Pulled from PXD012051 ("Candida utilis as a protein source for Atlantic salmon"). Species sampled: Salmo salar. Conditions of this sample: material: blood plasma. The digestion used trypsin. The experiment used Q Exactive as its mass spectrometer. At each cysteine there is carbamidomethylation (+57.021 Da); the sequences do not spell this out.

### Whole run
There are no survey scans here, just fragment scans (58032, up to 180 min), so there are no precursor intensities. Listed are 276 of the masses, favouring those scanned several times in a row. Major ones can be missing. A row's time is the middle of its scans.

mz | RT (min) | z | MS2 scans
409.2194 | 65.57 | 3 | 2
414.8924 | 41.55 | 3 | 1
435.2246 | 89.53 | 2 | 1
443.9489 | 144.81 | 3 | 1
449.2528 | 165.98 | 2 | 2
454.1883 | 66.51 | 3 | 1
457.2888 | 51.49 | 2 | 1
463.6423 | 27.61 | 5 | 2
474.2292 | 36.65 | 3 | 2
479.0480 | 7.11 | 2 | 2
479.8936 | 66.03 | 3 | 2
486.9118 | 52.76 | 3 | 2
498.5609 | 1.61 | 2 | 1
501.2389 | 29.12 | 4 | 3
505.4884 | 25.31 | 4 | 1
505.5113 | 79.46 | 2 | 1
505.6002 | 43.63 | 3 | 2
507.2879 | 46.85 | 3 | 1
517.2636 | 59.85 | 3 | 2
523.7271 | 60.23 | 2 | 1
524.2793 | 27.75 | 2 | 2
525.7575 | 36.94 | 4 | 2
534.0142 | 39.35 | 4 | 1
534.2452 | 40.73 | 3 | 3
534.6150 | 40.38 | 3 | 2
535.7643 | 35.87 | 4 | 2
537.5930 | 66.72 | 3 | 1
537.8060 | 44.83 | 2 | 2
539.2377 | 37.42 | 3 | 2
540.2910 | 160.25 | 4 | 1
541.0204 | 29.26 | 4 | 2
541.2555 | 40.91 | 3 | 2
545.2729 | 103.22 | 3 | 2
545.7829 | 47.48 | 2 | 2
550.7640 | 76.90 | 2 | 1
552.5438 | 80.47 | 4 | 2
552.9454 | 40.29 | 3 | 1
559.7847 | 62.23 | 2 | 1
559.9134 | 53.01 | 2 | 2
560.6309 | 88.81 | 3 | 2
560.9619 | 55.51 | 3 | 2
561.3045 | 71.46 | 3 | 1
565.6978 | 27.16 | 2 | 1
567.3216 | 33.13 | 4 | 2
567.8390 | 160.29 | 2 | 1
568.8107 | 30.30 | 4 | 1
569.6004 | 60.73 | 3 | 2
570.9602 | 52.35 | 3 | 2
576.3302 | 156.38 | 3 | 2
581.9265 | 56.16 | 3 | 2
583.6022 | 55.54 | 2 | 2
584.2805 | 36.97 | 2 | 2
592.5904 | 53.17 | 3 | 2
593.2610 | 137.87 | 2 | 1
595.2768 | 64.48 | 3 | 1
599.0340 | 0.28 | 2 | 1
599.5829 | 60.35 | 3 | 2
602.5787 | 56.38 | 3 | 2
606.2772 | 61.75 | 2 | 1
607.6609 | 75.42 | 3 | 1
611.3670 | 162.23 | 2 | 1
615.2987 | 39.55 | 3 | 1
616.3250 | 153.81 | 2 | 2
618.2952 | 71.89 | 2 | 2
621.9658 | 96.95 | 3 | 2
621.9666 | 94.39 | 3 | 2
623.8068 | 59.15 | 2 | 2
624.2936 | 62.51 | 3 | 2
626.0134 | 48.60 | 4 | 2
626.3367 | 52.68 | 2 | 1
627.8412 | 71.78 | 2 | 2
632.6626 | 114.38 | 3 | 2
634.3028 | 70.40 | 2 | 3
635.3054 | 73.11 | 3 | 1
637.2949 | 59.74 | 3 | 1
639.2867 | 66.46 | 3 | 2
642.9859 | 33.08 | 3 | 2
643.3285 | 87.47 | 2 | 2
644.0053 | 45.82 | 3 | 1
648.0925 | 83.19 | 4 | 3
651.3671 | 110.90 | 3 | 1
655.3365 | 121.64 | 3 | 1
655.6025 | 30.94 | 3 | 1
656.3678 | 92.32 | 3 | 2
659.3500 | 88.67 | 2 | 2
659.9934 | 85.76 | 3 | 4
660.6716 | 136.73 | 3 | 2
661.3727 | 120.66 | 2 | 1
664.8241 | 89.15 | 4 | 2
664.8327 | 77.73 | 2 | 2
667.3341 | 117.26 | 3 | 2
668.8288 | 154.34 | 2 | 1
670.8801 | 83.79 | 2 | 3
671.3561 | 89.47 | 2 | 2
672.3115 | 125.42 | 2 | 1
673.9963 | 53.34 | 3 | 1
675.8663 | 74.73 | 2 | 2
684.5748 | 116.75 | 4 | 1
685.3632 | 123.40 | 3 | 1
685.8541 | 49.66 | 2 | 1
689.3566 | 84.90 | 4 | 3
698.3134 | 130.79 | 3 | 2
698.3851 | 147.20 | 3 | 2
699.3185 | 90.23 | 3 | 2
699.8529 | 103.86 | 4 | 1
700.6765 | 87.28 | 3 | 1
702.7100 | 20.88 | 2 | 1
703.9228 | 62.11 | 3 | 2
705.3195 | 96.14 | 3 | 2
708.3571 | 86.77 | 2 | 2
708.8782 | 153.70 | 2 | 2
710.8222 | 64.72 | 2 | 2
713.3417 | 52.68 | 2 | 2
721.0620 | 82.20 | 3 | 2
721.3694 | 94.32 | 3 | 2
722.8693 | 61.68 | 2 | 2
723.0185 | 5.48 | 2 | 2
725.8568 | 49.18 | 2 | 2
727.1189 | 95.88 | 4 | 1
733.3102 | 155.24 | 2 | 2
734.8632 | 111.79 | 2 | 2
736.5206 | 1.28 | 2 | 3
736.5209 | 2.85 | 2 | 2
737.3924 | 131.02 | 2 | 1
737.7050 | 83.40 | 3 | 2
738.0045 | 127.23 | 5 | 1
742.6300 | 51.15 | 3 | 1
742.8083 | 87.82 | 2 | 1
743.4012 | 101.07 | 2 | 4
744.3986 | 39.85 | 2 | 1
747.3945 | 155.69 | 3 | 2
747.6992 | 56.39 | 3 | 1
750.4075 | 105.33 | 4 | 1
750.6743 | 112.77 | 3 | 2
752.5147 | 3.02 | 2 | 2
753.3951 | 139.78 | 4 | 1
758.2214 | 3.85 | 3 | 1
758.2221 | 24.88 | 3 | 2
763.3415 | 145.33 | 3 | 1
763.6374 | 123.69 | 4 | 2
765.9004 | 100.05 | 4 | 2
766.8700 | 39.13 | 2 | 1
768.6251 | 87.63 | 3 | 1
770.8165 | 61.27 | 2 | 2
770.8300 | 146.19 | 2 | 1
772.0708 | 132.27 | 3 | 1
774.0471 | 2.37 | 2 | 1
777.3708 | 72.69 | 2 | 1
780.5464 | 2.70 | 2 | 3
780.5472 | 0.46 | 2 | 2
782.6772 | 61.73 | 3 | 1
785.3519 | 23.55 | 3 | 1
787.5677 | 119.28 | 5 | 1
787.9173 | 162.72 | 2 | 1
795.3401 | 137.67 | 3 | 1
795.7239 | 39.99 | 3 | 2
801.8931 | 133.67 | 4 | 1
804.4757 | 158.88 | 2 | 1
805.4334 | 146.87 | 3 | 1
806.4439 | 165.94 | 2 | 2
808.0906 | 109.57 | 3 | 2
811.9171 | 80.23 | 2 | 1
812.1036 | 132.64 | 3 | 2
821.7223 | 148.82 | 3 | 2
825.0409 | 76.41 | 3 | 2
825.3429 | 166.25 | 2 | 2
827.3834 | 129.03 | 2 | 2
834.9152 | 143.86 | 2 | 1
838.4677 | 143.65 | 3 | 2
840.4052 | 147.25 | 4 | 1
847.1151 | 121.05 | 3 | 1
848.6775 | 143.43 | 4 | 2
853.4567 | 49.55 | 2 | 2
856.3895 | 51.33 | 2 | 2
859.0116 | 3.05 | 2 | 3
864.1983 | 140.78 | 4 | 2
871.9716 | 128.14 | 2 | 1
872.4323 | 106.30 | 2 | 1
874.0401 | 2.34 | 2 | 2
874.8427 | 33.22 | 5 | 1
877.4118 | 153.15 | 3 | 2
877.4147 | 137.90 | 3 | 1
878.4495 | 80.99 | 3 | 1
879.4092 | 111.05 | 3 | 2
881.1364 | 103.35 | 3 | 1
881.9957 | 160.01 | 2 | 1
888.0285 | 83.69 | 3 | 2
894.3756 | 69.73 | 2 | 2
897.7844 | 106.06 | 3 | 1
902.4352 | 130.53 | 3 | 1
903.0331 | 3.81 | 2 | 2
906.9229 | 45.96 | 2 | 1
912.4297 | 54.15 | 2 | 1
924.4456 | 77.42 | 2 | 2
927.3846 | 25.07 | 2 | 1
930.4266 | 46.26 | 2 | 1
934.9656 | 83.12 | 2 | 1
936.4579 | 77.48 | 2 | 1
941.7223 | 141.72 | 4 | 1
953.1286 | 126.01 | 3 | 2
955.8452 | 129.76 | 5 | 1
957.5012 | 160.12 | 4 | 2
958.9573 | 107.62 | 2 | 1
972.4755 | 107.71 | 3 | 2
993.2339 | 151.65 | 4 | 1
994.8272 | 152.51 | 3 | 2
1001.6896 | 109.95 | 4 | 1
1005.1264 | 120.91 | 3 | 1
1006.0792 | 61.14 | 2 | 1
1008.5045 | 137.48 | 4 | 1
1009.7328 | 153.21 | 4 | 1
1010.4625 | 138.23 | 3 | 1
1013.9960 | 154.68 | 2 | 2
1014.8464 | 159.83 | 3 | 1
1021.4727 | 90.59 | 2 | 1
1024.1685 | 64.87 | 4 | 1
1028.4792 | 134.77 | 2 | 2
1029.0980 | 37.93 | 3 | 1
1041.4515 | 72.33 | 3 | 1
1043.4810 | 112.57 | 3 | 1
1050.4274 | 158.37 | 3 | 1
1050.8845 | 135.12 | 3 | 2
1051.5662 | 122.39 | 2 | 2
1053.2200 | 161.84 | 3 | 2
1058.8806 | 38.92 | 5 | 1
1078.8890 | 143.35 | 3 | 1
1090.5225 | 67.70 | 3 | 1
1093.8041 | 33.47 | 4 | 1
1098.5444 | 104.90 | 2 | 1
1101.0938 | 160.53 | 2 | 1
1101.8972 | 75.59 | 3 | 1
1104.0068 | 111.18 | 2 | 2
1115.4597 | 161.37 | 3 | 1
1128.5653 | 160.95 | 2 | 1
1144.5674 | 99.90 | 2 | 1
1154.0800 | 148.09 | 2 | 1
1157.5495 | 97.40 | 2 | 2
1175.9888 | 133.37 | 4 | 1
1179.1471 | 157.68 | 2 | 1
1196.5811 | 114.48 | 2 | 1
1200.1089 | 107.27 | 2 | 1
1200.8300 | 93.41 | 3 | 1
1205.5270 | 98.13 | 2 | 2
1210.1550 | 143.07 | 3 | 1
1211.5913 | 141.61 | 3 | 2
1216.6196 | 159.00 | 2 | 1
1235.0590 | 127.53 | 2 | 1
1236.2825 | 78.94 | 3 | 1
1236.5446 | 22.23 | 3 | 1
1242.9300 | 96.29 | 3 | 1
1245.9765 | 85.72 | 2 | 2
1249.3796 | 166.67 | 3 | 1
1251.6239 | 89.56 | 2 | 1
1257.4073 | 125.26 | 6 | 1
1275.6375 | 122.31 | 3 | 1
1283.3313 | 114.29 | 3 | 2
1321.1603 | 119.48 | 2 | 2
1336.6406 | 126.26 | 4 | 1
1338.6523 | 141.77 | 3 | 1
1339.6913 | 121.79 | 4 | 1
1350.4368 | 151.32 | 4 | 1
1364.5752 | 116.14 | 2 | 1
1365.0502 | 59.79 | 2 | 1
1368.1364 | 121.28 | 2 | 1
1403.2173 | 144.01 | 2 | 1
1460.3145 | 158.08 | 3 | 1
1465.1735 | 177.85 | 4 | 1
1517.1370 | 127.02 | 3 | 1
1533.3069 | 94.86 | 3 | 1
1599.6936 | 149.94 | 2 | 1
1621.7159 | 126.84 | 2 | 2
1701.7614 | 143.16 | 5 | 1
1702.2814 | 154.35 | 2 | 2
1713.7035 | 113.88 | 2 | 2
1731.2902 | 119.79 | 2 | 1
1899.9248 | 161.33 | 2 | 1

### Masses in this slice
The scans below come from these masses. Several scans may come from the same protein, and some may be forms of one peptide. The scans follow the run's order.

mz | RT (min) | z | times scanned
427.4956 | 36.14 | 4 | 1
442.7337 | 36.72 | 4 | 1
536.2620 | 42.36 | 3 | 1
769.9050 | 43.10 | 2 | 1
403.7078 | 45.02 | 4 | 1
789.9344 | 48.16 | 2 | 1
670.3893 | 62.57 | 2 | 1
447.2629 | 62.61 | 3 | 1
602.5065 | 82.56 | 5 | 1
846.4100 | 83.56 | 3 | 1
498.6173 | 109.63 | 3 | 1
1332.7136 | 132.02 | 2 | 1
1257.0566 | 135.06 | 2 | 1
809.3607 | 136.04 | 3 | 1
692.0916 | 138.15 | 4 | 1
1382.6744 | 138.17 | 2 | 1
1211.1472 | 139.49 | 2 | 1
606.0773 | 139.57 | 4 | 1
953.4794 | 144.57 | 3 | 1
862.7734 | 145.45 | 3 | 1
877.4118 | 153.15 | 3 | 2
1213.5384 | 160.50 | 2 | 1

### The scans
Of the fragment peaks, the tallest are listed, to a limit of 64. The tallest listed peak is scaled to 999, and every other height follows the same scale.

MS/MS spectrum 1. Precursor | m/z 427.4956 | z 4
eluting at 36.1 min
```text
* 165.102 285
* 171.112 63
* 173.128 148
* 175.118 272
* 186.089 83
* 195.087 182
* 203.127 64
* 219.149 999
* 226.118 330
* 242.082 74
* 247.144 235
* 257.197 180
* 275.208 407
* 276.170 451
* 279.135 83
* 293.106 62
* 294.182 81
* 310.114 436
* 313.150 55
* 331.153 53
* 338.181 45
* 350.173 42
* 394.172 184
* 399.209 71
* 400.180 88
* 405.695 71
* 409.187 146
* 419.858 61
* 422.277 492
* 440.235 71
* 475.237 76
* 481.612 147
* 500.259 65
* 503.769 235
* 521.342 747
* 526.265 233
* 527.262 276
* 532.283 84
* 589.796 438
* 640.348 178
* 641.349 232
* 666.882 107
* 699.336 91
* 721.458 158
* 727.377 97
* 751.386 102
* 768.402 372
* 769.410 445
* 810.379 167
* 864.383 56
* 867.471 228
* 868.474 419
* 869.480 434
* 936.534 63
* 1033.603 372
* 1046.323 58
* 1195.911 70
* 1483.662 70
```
ID: VFQGNKPTNSIVFKK (high)
Ions assigned: 275.208 = y(2) | 422.277 = y(3) | 521.342 = y(4) | 721.458 = y(6) | 936.534 = y(8) | 1033.603 = y(9) | 666.882 = y(12)^2 | 247.144 = b(2) | 257.197 = y(2)-18 | 203.127 = y(3)-17^2 | 219.149 = a(2) | 313.150 = int(PTN) | 400.180 = int(PTNS)

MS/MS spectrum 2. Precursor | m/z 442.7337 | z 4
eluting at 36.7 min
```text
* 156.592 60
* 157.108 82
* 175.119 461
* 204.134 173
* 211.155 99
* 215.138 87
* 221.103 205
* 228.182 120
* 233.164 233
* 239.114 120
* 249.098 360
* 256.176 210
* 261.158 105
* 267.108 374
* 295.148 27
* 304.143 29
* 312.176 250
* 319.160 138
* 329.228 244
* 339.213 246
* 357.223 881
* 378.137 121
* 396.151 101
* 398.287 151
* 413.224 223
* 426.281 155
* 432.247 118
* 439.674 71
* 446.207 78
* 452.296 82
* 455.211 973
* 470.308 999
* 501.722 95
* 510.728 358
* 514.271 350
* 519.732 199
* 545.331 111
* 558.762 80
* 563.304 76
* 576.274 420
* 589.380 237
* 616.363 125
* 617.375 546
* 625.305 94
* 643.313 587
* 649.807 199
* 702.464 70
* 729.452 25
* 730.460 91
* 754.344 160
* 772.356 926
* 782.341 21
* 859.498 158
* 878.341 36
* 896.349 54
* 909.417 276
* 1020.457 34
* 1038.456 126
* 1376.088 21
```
ID: RVTLFLEHEETTHR (high)
Ions assigned: 175.119 = y(1) | 312.176 = y(2) | 156.592 = y(2)^2 | 413.224 = y(3) | 514.271 = y(4) | 643.313 = y(5) | 772.356 = y(6) | 909.417 = y(7) | 455.211 = y(7)^2 | 1038.456 = y(8) | 519.732 = y(8)^2 | 576.274 = y(9)^2 | 649.807 = y(10)^2 | 256.176 = b(2) | 357.223 = b(3) | 470.308 = b(4) | 617.375 = b(5) | 730.460 = b(6) | 859.498 = b(7) | 563.304 = b(9)^2 | 157.108 = y(1)-18 | 295.148 = y(2)-17 | 625.305 = y(5)-18 | 754.344 = y(6)-18 | 446.207 = y(7)-18^2 | 510.728 = y(8)-18^2 | 339.213 = b(3)-18 | 452.296 = b(4)-18 | 228.182 = a(2) | 329.228 = a(3) | 589.380 = a(5) | 702.464 = a(6) | 215.138 = int(TL) | 221.103 = int(TH-18) | 233.164 = int(LF-28) | 239.114 = int(TH) | 249.098 = int(EH-18) | 261.158 = int(LF) | 267.108 = int(EH) | 378.137 = int(EHE-18) | 396.151 = int(EHE)

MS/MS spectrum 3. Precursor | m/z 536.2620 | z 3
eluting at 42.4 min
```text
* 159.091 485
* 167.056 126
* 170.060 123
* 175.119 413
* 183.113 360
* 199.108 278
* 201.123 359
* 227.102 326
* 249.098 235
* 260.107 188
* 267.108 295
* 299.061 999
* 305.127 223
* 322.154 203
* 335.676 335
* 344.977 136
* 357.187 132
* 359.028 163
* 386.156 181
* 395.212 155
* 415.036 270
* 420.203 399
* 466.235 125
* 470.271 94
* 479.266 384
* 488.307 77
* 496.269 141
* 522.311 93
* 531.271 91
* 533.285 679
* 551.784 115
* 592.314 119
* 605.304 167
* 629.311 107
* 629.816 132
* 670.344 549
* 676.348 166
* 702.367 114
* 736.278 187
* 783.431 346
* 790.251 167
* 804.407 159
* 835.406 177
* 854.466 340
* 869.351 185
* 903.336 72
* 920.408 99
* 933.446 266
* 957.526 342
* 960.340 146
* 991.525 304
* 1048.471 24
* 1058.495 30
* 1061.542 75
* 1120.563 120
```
ID: WYHEHALHLNMR (high)
Ions assigned: 175.119 = y(1) | 420.203 = y(3) | 533.285 = y(4) | 670.344 = y(5) | 335.676 = y(5)^2 | 783.431 = y(6) | 854.466 = y(7) | 991.525 = y(8) | 496.269 = y(8)^2 | 1120.563 = y(9) | 629.311 = y(10)^2 | 551.784 = y(9)-18^2 | 322.154 = a(2) | 159.091 = immonium W | 629.816 = y(10)^2 13C

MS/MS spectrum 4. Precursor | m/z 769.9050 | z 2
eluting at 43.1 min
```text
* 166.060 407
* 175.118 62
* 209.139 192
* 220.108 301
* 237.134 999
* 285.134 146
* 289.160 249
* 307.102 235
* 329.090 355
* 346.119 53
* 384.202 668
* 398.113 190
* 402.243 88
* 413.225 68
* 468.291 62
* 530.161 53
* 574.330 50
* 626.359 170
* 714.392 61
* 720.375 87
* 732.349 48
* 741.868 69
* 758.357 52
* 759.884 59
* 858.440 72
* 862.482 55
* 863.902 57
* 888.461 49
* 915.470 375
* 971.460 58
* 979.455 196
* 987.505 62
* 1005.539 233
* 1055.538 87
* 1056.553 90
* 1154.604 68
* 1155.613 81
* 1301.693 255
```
ID: VHFVSNIDGTHIAK at M+1 (medium)
Ions assigned: 468.291 = y(4) | 626.359 = y(6) | 1055.538 = y(10) | 1154.604 = y(11) | 237.134 = b(2) | 384.202 = b(3) | 209.139 = a(2) | 1155.613 = y(11) 13C

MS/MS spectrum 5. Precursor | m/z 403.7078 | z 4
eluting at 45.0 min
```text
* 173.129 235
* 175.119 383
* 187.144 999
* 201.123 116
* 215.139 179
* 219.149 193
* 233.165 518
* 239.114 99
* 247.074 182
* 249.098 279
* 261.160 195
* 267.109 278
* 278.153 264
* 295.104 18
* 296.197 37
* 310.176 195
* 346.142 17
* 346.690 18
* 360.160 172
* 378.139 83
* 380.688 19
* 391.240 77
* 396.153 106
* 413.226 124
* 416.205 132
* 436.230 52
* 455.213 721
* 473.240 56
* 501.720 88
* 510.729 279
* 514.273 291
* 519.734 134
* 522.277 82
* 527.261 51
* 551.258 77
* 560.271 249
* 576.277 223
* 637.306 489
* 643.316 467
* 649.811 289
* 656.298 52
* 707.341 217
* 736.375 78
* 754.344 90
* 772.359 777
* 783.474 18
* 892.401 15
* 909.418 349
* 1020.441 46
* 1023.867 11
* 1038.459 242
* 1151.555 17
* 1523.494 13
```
Against scan 2, this peptide measures about 156.10 Da lighter. Recurring here: that scan's y(5), y(6), y(7), y(7)^2, y(8), y(8)^2, y(9)^2 and y(10)^2. Shifted by that mass: scan 2's b(3) to 201.123 (b(2) here).
ID: VTLFLEHEETTHR (high)
Ions assigned: 175.119 = y(1) | 413.226 = y(3) | 514.273 = y(4) | 643.316 = y(5) | 772.359 = y(6) | 909.418 = y(7) | 455.213 = y(7)^2 | 1038.459 = y(8) | 519.734 = y(8)^2 | 1151.555 = y(9) | 576.277 = y(9)^2 | 649.811 = y(10)^2 | 201.123 = b(2) | 754.344 = y(6)-18 | 1020.441 = y(8)-18 | 510.729 = y(8)-18^2 | 296.197 = b(3)-18 | 173.129 = a(2) | 187.144 = int(TL-28) | 215.139 = int(TL) | 233.165 = int(LF-28) | 239.114 = int(TH) | 249.098 = int(EH-18) | 261.160 = int(LF) | 267.109 = int(EH) | 378.139 = int(EHE-18) | 396.153 = int(EHE) | 527.261 = int(FLEH)

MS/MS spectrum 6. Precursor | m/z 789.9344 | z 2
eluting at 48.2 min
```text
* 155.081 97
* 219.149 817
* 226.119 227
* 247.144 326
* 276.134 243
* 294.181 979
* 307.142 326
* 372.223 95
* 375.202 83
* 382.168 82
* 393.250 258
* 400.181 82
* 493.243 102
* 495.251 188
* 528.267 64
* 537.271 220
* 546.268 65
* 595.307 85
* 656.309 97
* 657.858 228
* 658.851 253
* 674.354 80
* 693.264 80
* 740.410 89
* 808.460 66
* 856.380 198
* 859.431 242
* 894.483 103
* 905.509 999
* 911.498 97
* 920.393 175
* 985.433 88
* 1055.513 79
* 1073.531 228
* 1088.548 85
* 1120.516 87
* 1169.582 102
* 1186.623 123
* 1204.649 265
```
Compared with scan 1, the neutral mass is about 128.10 Da lighter. The peaks in common include that scan's b(2). Shifted by that mass: scan 1's y(3) to 294.181 (y(2) here), y(4) to 393.250 (y(3) here), y(9) to 905.509 (y(8) here).
ID: VFQGNKPTNSIVFK (high)
Ions assigned: 294.181 = y(2) | 393.250 = y(3) | 808.460 = y(7) | 905.509 = y(8) | 247.144 = b(2) | 375.202 = b(3) | 546.268 = b(5) | 674.354 = b(6) | 1073.531 = b(10) | 537.271 = b(10)^2 | 1186.623 = b(11) | 657.858 = y(12)-18^2 | 1169.582 = b(11)-17 | 219.149 = a(2) | 276.134 = int(FQ) | 400.181 = int(PTNS)

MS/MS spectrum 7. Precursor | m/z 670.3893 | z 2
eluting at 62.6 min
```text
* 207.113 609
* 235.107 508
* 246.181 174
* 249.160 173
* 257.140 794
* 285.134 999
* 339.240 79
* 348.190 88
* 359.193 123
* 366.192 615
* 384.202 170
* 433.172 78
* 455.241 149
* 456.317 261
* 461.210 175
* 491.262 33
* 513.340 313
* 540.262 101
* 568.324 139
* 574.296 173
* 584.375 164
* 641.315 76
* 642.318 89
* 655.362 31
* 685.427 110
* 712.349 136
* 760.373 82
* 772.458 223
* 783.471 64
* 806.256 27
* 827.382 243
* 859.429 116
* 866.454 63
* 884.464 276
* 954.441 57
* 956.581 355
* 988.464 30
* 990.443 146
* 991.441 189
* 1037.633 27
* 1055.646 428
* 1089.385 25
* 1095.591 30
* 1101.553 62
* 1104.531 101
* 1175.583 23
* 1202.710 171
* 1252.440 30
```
ID: HFVALSTAGPLVK (high)
Ions assigned: 246.181 = y(2) | 456.317 = y(4) | 513.340 = y(5) | 584.375 = y(6) | 685.427 = y(7) | 772.458 = y(8) | 956.581 = y(10) | 1055.646 = y(11) | 1202.710 = y(12) | 285.134 = b(2) | 384.202 = b(3) | 455.241 = b(4) | 568.324 = b(5) | 655.362 = b(6) | 884.464 = b(9) | 491.262 = b(10)^2 | 1037.633 = y(11)-18 | 366.192 = b(3)-18 | 866.454 = b(9)-18 | 257.140 = a(2)
Probably mixed in: YALYDATYETK (2+, m/z 669.32): 235.107 = b(2) | 348.190 = b(3) | 641.315 = y(5) | 712.349 = y(6) | 827.382 = y(7) | 990.443 = y(8)

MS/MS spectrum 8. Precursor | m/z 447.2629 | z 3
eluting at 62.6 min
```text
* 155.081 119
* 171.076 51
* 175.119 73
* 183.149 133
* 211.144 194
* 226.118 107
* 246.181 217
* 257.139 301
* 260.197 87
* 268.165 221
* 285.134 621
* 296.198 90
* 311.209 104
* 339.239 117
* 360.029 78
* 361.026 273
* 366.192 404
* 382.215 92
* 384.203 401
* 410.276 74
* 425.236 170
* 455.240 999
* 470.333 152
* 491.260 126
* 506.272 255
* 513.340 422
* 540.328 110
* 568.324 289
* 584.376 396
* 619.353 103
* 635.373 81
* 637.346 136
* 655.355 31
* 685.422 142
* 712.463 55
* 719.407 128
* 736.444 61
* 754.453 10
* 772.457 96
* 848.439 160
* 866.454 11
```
The same neutral mass as scan 7, in a different charge state and at about the same time. Recurring here: scan 7's b(5), b(6), b(10)^2, y(2), y(5), y(6), y(7) and y(8).
ID: HFVALSTAGPLVK (high)
Ions assigned: 246.181 = y(2) | 513.340 = y(5) | 584.376 = y(6) | 685.422 = y(7) | 772.457 = y(8) | 285.134 = b(2) | 384.203 = b(3) | 455.240 = b(4) | 568.324 = b(5) | 655.355 = b(6) | 491.260 = b(10)^2 | 366.192 = b(3)-18 | 637.346 = b(6)-18 | 866.454 = b(9)-18 | 257.139 = a(2) | 540.328 = a(5) | 155.081 = int(GP) | 183.149 = int(PL-28) | 211.144 = int(PL) | 226.118 = int(AGP) | 268.165 = int(GPL)

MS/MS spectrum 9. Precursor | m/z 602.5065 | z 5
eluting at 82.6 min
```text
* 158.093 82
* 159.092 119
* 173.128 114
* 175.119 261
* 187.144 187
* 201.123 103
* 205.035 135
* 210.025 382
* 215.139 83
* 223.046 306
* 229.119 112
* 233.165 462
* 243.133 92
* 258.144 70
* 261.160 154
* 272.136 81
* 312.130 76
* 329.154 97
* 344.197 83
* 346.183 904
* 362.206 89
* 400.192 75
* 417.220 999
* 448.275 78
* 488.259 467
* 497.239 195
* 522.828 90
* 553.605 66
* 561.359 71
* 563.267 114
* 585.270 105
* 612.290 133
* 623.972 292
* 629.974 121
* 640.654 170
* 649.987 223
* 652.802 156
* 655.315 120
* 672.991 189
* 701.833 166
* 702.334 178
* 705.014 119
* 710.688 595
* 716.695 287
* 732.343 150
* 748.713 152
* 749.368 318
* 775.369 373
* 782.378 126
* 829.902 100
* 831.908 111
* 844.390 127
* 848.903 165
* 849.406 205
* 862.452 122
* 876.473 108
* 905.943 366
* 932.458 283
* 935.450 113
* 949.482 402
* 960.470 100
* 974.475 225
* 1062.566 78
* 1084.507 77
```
ID: IFTLNHSMRPHNDVFHISIFNAAGNR (fairly high)
Ions assigned: 175.119 = y(1) | 346.183 = y(3) | 417.220 = y(4) | 488.259 = y(5) | 749.368 = y(7) | 862.452 = y(8) | 949.482 = y(9) | 1062.566 = y(10) | 261.160 = b(2) | 362.206 = b(3) | 782.378 = b(13)^2 | 831.908 = b(14)^2 | 158.093 = y(1)-17 | 272.136 = y(2)-17 | 329.154 = y(3)-17 | 400.192 = y(4)-17 | 585.270 = y(6)-17 | 732.343 = y(7)-17 | 932.458 = y(9)-17 | 344.197 = b(3)-18 | 233.165 = a(2) | 173.128 = int(IS-28) | 187.144 = int(TL-28) | 201.123 = int(IS) | 215.139 = int(TL)

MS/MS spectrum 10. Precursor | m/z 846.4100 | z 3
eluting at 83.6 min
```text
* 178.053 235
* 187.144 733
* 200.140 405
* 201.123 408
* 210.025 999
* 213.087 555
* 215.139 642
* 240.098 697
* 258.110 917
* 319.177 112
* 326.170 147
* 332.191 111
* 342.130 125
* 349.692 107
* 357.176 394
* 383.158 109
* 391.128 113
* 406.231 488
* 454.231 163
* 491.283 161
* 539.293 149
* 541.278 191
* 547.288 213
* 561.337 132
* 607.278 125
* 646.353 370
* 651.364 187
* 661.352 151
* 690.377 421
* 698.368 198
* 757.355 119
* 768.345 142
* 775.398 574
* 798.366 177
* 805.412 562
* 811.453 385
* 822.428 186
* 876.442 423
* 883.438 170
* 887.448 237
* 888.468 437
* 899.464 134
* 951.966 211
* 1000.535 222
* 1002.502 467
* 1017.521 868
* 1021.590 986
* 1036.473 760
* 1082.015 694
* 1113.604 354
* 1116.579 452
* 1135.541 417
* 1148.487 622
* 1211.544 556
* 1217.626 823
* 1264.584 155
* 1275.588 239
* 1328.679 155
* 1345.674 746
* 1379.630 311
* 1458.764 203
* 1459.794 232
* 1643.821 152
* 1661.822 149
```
ID: SSTVCTEEGQIQTVELEVERDK (high)
Ions assigned: 547.288 = y(4) | 646.353 = y(5) | 775.398 = y(6) | 888.468 = y(7) | 1017.521 = y(8) | 1116.579 = y(9) | 1217.626 = y(10) | 1345.674 = y(11) | 1458.764 = y(12) | 1643.821 = y(14) | 822.428 = y(14)^2 | 1082.015 = y(18)^2 | 1328.679 = y(11)-17 | 258.110 = b(3)-18 | 357.176 = b(4)-18 | 391.128 = int(CTE)

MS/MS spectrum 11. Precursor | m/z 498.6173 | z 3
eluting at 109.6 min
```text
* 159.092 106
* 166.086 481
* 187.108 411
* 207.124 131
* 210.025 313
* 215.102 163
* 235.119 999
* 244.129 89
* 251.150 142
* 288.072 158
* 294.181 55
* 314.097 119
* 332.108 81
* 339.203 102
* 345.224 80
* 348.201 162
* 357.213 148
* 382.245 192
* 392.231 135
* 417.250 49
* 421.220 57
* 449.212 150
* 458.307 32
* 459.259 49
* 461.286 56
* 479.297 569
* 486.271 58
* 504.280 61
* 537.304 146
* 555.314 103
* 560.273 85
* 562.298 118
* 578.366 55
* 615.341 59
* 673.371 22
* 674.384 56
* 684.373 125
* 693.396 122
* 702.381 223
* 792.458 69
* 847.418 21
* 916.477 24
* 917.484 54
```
ID: DKLPTFVDVPHLL (high)
Ions assigned: 382.245 = y(3) | 479.297 = y(4) | 578.366 = y(5) | 693.396 = y(6) | 792.458 = y(7) | 244.129 = b(2) | 357.213 = b(3) | 555.314 = b(5) | 702.381 = b(6) | 916.477 = b(8) | 461.286 = y(4)-18 | 339.203 = b(3)-18 | 537.304 = b(5)-18 | 684.373 = b(6)-18 | 674.384 = a(6) | 348.201 = int(PHL) | 449.212 = int(DVPH) | 459.259 = int(LPTF) | 560.273 = int(PTFVD)

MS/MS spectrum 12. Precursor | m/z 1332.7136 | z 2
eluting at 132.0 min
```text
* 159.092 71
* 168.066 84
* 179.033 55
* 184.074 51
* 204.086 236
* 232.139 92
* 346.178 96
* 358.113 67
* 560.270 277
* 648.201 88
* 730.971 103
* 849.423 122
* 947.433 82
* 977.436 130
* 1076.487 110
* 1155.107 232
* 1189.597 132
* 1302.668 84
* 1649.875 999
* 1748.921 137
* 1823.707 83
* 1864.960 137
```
ID: DKLPTFVDVPHLLLVAEMEGVEGR (fairly high)
Ions assigned: 232.139 = y(2) | 977.436 = y(9) | 1076.487 = y(10) | 1189.597 = y(11) | 1302.668 = y(12) | 1649.875 = y(15) | 1748.921 = y(16) | 346.178 = int(PTF) | 560.270 = int(PTFVD)

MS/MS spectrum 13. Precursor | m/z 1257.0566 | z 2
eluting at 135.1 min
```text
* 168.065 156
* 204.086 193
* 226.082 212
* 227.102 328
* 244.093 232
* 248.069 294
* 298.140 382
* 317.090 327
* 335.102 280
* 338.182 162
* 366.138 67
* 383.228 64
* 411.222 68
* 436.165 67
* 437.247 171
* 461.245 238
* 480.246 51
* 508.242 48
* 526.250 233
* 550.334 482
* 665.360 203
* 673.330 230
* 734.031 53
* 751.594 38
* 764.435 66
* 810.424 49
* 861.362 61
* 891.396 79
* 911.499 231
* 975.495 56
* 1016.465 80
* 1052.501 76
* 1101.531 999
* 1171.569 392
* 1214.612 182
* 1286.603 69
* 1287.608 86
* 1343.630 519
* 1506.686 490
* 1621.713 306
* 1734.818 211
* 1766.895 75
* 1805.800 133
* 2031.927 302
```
ID: SCSFPEALDYGDMEFVDIVYR (high)
Ions assigned: 338.182 = y(2) | 437.247 = y(3) | 550.334 = y(4) | 665.360 = y(5) | 764.435 = y(6) | 911.499 = y(7) | 1171.569 = y(9) | 1286.603 = y(10) | 1343.630 = y(11) | 1506.686 = y(12) | 1621.713 = y(13) | 1734.818 = y(14) | 2031.927 = y(17) | 1016.465 = y(17)^2 | 248.069 = b(2) | 335.102 = b(3) | 317.090 = b(3)-18 | 227.102 = int(PE) | 298.140 = int(PEA) | 411.222 = int(PEAL) | 526.250 = int(PEALD) | 1287.608 = y(10) 13C

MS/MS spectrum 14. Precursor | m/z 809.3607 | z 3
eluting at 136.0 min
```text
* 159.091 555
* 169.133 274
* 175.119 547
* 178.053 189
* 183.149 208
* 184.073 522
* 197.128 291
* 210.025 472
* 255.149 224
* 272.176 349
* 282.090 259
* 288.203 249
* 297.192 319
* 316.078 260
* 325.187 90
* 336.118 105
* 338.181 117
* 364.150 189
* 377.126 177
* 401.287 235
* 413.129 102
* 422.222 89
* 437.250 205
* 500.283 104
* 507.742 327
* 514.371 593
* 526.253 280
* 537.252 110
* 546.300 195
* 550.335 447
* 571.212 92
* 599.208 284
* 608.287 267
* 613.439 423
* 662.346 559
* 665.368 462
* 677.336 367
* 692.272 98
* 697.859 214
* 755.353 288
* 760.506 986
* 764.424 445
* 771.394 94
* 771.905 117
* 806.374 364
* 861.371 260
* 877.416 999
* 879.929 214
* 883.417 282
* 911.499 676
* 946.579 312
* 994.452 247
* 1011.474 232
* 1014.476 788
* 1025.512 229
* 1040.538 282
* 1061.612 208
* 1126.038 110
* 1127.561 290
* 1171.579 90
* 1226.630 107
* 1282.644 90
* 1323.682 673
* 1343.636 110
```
Compared with scan 13, this peptide measures about 87.04 Da lighter. Recurring here: that scan's y(2), y(3), y(4), y(5), y(6), y(7), y(9) and y(11).
ID: CSFPEALDYGDMEFVDIVYR (high)
Ions assigned: 175.119 = y(1) | 338.181 = y(2) | 437.250 = y(3) | 550.335 = y(4) | 665.368 = y(5) | 764.424 = y(6) | 911.499 = y(7) | 1040.538 = y(8) | 1171.579 = y(9) | 1343.636 = y(11) | 692.272 = b(6) | 377.126 = b(3)-18

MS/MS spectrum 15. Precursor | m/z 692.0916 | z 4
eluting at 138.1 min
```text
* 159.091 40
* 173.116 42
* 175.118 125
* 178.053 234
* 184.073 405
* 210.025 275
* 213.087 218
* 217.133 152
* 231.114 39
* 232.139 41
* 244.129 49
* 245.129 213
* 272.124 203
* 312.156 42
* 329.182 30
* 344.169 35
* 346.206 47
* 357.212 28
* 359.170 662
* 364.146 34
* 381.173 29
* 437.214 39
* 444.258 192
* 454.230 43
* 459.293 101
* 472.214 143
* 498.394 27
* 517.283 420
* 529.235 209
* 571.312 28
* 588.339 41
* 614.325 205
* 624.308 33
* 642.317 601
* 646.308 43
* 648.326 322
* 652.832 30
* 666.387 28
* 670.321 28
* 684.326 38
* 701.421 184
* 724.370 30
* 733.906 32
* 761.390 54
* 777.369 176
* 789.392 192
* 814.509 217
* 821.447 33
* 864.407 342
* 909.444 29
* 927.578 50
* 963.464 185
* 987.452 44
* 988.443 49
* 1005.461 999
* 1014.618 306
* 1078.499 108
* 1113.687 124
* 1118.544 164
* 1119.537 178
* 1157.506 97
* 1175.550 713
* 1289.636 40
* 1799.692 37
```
ID: RAEDGIFTDIPFNIPDVSEMGVWR at M+1 (fairly high)
Ions assigned: 175.118 = y(1) | 517.283 = y(4) | 648.326 = y(5) | 777.369 = y(6) | 864.407 = y(7) | 963.464 = y(8) | 1078.499 = y(9) | 1175.550 = y(10) | 472.214 = b(4) | 529.235 = b(5) | 642.317 = b(6) | 789.392 = b(7) | 1005.461 = b(9) | 1118.544 = b(10) | 344.169 = y(2)-17 | 624.308 = b(6)-18 | 987.452 = b(9)-18 | 988.443 = b(9)-17 | 614.325 = a(6) | 761.390 = a(7) | 213.087 = int(PD) | 217.133 = int(PF-28) | 245.129 = int(PF) | 312.156 = int(PDV) | 359.170 = int(PFN) | 364.146 = int(FTD) | 159.091 = immonium W

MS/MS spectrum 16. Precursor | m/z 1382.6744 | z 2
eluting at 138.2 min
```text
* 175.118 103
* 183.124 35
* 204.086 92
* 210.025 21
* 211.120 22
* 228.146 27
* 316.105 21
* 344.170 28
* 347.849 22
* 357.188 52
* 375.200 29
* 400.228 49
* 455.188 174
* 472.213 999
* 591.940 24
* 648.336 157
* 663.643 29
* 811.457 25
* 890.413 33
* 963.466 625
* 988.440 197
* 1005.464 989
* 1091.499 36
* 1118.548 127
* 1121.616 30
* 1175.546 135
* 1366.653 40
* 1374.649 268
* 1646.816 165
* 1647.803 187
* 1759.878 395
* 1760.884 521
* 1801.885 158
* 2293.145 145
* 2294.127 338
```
ID: RAEDGIFTDIPFNIPDVSEMGVWR (fairly high)
Ions assigned: 175.118 = y(1) | 648.336 = y(5) | 963.466 = y(8) | 1175.546 = y(10) | 1646.816 = y(14) | 1759.878 = y(15) | 2293.145 = y(20) | 228.146 = b(2) | 357.188 = b(3) | 472.213 = b(4) | 1005.464 = b(9) | 1118.548 = b(10) | 1801.885 = b(16) | 344.170 = y(2)-17 | 211.120 = b(2)-17 | 455.188 = b(4)-17 | 988.440 = b(9)-17 | 375.200 = int(FNI) | 1760.884 = y(15) 13C

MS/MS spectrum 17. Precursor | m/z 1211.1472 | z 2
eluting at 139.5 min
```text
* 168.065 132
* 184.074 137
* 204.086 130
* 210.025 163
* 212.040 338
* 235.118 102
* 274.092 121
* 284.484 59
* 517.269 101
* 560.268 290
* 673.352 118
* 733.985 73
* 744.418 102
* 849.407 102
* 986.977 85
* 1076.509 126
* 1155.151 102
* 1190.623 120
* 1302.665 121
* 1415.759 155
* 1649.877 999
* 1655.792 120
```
Compared with scan 12, the neutral mass is about 243.13 Da lighter. The peaks in common include scan 12's y(10), y(12) and y(15).
ID: LPTFVDVPHLLLVAEMEGVEGR (fairly high)
Ions assigned: 517.269 = y(5) | 1076.509 = y(10) | 1302.665 = y(12) | 1415.759 = y(13) | 1649.877 = y(15) | 673.352 = b(6) | 235.118 = int(PH) | 560.268 = int(PTFVD)

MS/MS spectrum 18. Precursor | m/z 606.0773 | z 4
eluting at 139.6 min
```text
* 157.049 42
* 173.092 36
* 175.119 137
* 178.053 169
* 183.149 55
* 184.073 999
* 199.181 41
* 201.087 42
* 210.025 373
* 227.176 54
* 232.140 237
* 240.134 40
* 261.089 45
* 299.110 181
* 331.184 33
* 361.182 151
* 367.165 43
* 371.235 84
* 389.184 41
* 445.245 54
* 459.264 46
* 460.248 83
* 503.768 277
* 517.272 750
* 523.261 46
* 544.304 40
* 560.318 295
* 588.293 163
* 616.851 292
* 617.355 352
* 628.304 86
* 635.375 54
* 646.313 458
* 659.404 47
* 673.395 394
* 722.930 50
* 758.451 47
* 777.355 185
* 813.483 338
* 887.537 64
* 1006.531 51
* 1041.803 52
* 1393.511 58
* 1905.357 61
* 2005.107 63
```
ID: LPTFVDVPHLLLVAEMEGVEGR (high)
Ions assigned: 175.119 = y(1) | 232.140 = y(2) | 361.182 = y(3) | 460.248 = y(4) | 517.272 = y(5) | 646.313 = y(6) | 777.355 = y(7) | 389.184 = y(7)^2 | 459.264 = b(4) | 1006.531 = b(9) | 503.768 = b(9)^2 | 560.318 = b(10)^2 | 616.851 = b(11)^2 | 673.395 = b(12)^2 | 722.930 = b(13)^2 | 758.451 = b(14)^2 | 628.304 = y(6)-18 | 183.149 = a(2) | 173.092 = int(AE-28) | 199.181 = int(LL-28) | 201.087 = int(AE) | 227.176 = int(LL) | 261.089 = int(EM) | 445.245 = int(PTFV) | 617.355 = b(11)^2 13C

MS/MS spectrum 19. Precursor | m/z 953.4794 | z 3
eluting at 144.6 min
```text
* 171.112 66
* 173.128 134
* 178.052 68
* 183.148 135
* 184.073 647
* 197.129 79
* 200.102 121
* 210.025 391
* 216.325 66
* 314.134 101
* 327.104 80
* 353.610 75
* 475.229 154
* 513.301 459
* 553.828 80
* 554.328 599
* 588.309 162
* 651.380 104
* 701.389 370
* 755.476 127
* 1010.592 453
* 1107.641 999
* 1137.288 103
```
ID: TGNTIVFGFGGTYECFPPLVLIGNER (low)
Ions assigned: 475.229 = y(4) | 588.309 = y(5) | 701.389 = y(6) | 1010.592 = y(9) | 1107.641 = y(10) | 554.328 = y(10)^2 | 171.112 = int(IG)

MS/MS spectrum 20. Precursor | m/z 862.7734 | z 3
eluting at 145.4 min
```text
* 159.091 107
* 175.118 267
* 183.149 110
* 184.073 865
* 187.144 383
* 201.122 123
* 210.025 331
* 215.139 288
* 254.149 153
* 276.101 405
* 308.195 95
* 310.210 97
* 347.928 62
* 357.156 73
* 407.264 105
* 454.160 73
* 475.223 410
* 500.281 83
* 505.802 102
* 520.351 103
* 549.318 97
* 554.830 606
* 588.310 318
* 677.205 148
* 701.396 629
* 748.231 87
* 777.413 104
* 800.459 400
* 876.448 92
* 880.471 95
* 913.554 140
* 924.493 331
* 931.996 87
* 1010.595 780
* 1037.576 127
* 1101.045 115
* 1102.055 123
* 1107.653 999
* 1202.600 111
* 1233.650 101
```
ID: TIVFGFGGTYECFPPLVLIGNER (fairly high)
Ions assigned: 175.118 = y(1) | 475.223 = y(4) | 588.310 = y(5) | 701.396 = y(6) | 800.459 = y(7) | 913.554 = y(8) | 1010.595 = y(9) | 505.802 = y(9)^2 | 1107.653 = y(10) | 215.139 = b(2) | 500.281 = b(5)-18 | 187.144 = a(2) | 308.195 = int(PPL) | 310.210 = int(PLV) | 407.264 = int(PPLV) | 520.351 = int(PPLVL)

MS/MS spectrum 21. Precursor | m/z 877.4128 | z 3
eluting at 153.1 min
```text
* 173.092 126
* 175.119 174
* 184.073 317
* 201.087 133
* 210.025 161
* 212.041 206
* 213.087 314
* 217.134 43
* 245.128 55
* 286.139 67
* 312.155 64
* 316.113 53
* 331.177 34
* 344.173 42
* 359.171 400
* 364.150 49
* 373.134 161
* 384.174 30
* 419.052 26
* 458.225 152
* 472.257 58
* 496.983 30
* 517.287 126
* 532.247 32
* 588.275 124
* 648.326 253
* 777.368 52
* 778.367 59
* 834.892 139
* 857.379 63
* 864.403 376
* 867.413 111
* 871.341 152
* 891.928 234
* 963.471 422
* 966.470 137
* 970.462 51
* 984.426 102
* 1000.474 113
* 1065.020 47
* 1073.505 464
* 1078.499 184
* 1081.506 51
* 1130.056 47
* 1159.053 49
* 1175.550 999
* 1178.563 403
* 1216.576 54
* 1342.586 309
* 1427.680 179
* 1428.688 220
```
Against scan 16, this peptide measures about 134.12 Da lighter. The peaks in common include that scan's y(1), y(5), y(8) and y(10). Moved by the same mass: scan 16's b(9) to 871.341 (b(8) here), b(10) to 984.426 (b(9) here).
ID: AEDGIFTDIPFNIPDVSEMGVWR with a sodium ion in place of a proton (+21.982 Da) (unlocalised) (fairly high)
Ions assigned: 175.119 = y(1) | 517.287 = y(4) | 648.326 = y(5) | 777.368 = y(6) | 864.403 = y(7) | 963.471 = y(8) | 1078.499 = y(9) | 1175.550 = y(10) | 588.275 = y(10)^2 | 201.087 = b(2) | 316.113 = b(3) | 373.134 = b(4) | 871.341 = b(8) | 984.426 = b(9) | 1342.586 = b(12) | 344.173 = y(2)-17 | 173.092 = a(2) | 213.087 = int(PD) | 217.134 = int(PF-28) | 245.128 = int(PF) | 286.139 = int(DGI) | 312.155 = int(PDV) | 359.171 = int(PFN) | 472.257 = int(IPFN)

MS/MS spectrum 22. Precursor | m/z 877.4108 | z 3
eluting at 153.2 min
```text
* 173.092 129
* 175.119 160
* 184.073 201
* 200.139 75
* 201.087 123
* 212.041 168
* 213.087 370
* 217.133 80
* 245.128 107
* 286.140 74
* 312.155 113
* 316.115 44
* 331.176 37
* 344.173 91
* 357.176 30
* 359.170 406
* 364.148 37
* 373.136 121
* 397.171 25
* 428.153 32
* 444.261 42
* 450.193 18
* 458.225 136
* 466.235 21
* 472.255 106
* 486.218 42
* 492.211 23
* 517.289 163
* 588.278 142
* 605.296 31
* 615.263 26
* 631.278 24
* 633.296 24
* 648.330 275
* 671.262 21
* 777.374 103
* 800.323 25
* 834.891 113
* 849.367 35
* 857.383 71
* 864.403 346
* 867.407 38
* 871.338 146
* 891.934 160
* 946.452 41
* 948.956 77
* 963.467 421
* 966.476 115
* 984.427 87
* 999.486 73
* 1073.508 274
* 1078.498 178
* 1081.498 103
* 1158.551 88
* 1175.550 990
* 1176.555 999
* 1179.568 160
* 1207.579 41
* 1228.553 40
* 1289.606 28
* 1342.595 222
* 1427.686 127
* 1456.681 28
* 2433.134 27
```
The same precursor as scan 21 and at about the same time. Shared peaks include that scan's y(4), y(5), y(6), y(7), y(8), y(9), y(10) and y(10)^2.
ID: AEDGIFTDIPFNIPDVSEMGVWR and a sodium ion in place of a proton (+21.982 Da), position not fixed by the fragments (fairly high)
Ions assigned: 175.119 = y(1) | 517.289 = y(4) | 648.330 = y(5) | 777.374 = y(6) | 864.403 = y(7) | 963.467 = y(8) | 1078.498 = y(9) | 1175.550 = y(10) | 588.278 = y(10)^2 | 948.956 = y(16)^2 | 999.486 = y(17)^2 | 201.087 = b(2) | 316.115 = b(3) | 373.136 = b(4) | 486.218 = b(5) | 633.296 = b(6) | 871.338 = b(8) | 984.427 = b(9) | 1081.498 = b(10) | 1228.553 = b(11) | 1342.595 = b(12) | 344.173 = y(2)-17 | 946.452 = y(8)-17 | 173.092 = a(2) | 458.225 = a(5) | 605.296 = a(6) | 213.087 = int(PD) | 217.133 = int(PF-28) | 245.128 = int(PF) | 286.140 = int(DGI) | 312.155 = int(PDV) | 359.170 = int(PFN) | 472.255 = int(IPFN) | 1176.555 = y(10) 13C

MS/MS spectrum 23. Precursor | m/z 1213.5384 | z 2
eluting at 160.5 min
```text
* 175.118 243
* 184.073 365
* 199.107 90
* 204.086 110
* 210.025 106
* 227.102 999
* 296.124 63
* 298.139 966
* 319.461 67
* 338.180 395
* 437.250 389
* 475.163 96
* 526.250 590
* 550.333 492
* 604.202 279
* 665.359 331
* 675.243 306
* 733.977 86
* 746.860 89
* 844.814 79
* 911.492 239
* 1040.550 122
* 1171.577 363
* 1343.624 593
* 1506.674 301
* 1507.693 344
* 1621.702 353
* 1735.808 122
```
Same neutral mass as scan 14, in a different charge state, but 24 min later. Shared peaks include scan 14's y(1), y(2), y(3), y(4), y(5), y(7), y(9) and y(11).
ID: CSFPEALDYGDMEFVDIVYR (high)
Ions assigned: 175.118 = y(1) | 338.180 = y(2) | 437.250 = y(3) | 550.333 = y(4) | 665.359 = y(5) | 911.492 = y(7) | 1171.577 = y(9) | 1343.624 = y(11) | 1506.674 = y(12) | 1621.702 = y(13) | 199.107 = int(PE-28) | 227.102 = int(PE) | 298.139 = int(PEA) | 526.250 = int(PEALD)

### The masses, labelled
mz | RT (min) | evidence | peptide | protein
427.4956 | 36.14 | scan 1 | VFQGNKPTNSIVFKK | Glucose-6-phosphate isomerase (A0A1S3PV75)
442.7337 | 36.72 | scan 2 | RVTLFLEHEETTHR | Complement C4 (A0ABM3EVL7)
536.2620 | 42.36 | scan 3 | WYHEHALHLNMR | Glucose-6-phosphate isomerase (A0A1S3PV75)
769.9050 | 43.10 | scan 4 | VHFVSNIDGTHIAK at M+1 (uncertain) | Glucose-6-phosphate isomerase (A0A1S3PV75), if the peptide is right
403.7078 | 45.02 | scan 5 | VTLFLEHEETTHR | Complement C4 (A0ABM3EVL7)
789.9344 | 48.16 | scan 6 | VFQGNKPTNSIVFK | Glucose-6-phosphate isomerase (A0A1S3PV75)
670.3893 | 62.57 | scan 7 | HFVALSTAGPLVK | Glucose-6-phosphate isomerase (A0A1S3PV75)
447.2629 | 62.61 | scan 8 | HFVALSTAGPLVK | Glucose-6-phosphate isomerase (A0A1S3PV75)
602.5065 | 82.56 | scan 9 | IFTLNHSMRPHNDVFHISIFNAAGNR | Complement C4 (A0ABM3EVL7)
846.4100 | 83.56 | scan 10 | SSTVCTEEGQIQTVELEVERDK | Complement C4 (A0ABM3EVL7)
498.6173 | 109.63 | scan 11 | DKLPTFVDVPHLL | Complement C4 (A0ABM3EVL7)
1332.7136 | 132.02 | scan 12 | DKLPTFVDVPHLLLVAEMEGVEGR | Complement C4 (A0ABM3EVL7)
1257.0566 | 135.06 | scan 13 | SCSFPEALDYGDMEFVDIVYR | APOH
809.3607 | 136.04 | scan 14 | CSFPEALDYGDMEFVDIVYR | APOH
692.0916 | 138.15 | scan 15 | RAEDGIFTDIPFNIPDVSEMGVWR at M+1 | Complement C4 (A0ABM3EVL7)
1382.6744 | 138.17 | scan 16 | RAEDGIFTDIPFNIPDVSEMGVWR | Complement C4 (A0ABM3EVL7)
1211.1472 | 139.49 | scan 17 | LPTFVDVPHLLLVAEMEGVEGR | Complement C4 (A0ABM3EVL7)
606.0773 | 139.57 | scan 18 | LPTFVDVPHLLLVAEMEGVEGR | Complement C4 (A0ABM3EVL7)
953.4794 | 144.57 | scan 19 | TGNTIVFGFGGTYECFPPLVLIGNER (uncertain) | APOH, if the peptide is right
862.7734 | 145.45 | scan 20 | TIVFGFGGTYECFPPLVLIGNER | APOH
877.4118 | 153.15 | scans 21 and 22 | AEDGIFTDIPFNIPDVSEMGVWR with a sodium ion in place of a proton (+21.982 Da) (unlocalised) | Complement C4 (A0ABM3EVL7)
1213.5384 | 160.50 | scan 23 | CSFPEALDYGDMEFVDIVYR | APOH

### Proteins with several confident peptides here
- Scans 1, 3, 6, 7 and 8: 4 peptides of Glucose-6-phosphate isomerase (LOC106587569, A0A1S3PV75). These scans cover residues 15-26, 241-253 and 466-480 of its 553 residues. Scan 4 may belong here too.
- Scans 2, 5, 9, 10, 11, 12, 15, 16, 17, 18, 21 and 22: 9 peptides of Complement C4 (LOC106573398, A0ABM3EVL7). These scans cover residues 52-65, 70-113, 146-171 and 178-201 of its 1724 residues.
- Scans 13, 14, 20 and 23: 3 peptides of Beta-2-glycoprotein 1 (APOH, C0H7U1). These scans cover residues 85-105 and 165-187 of its 350 residues. Scan 19 may belong here too.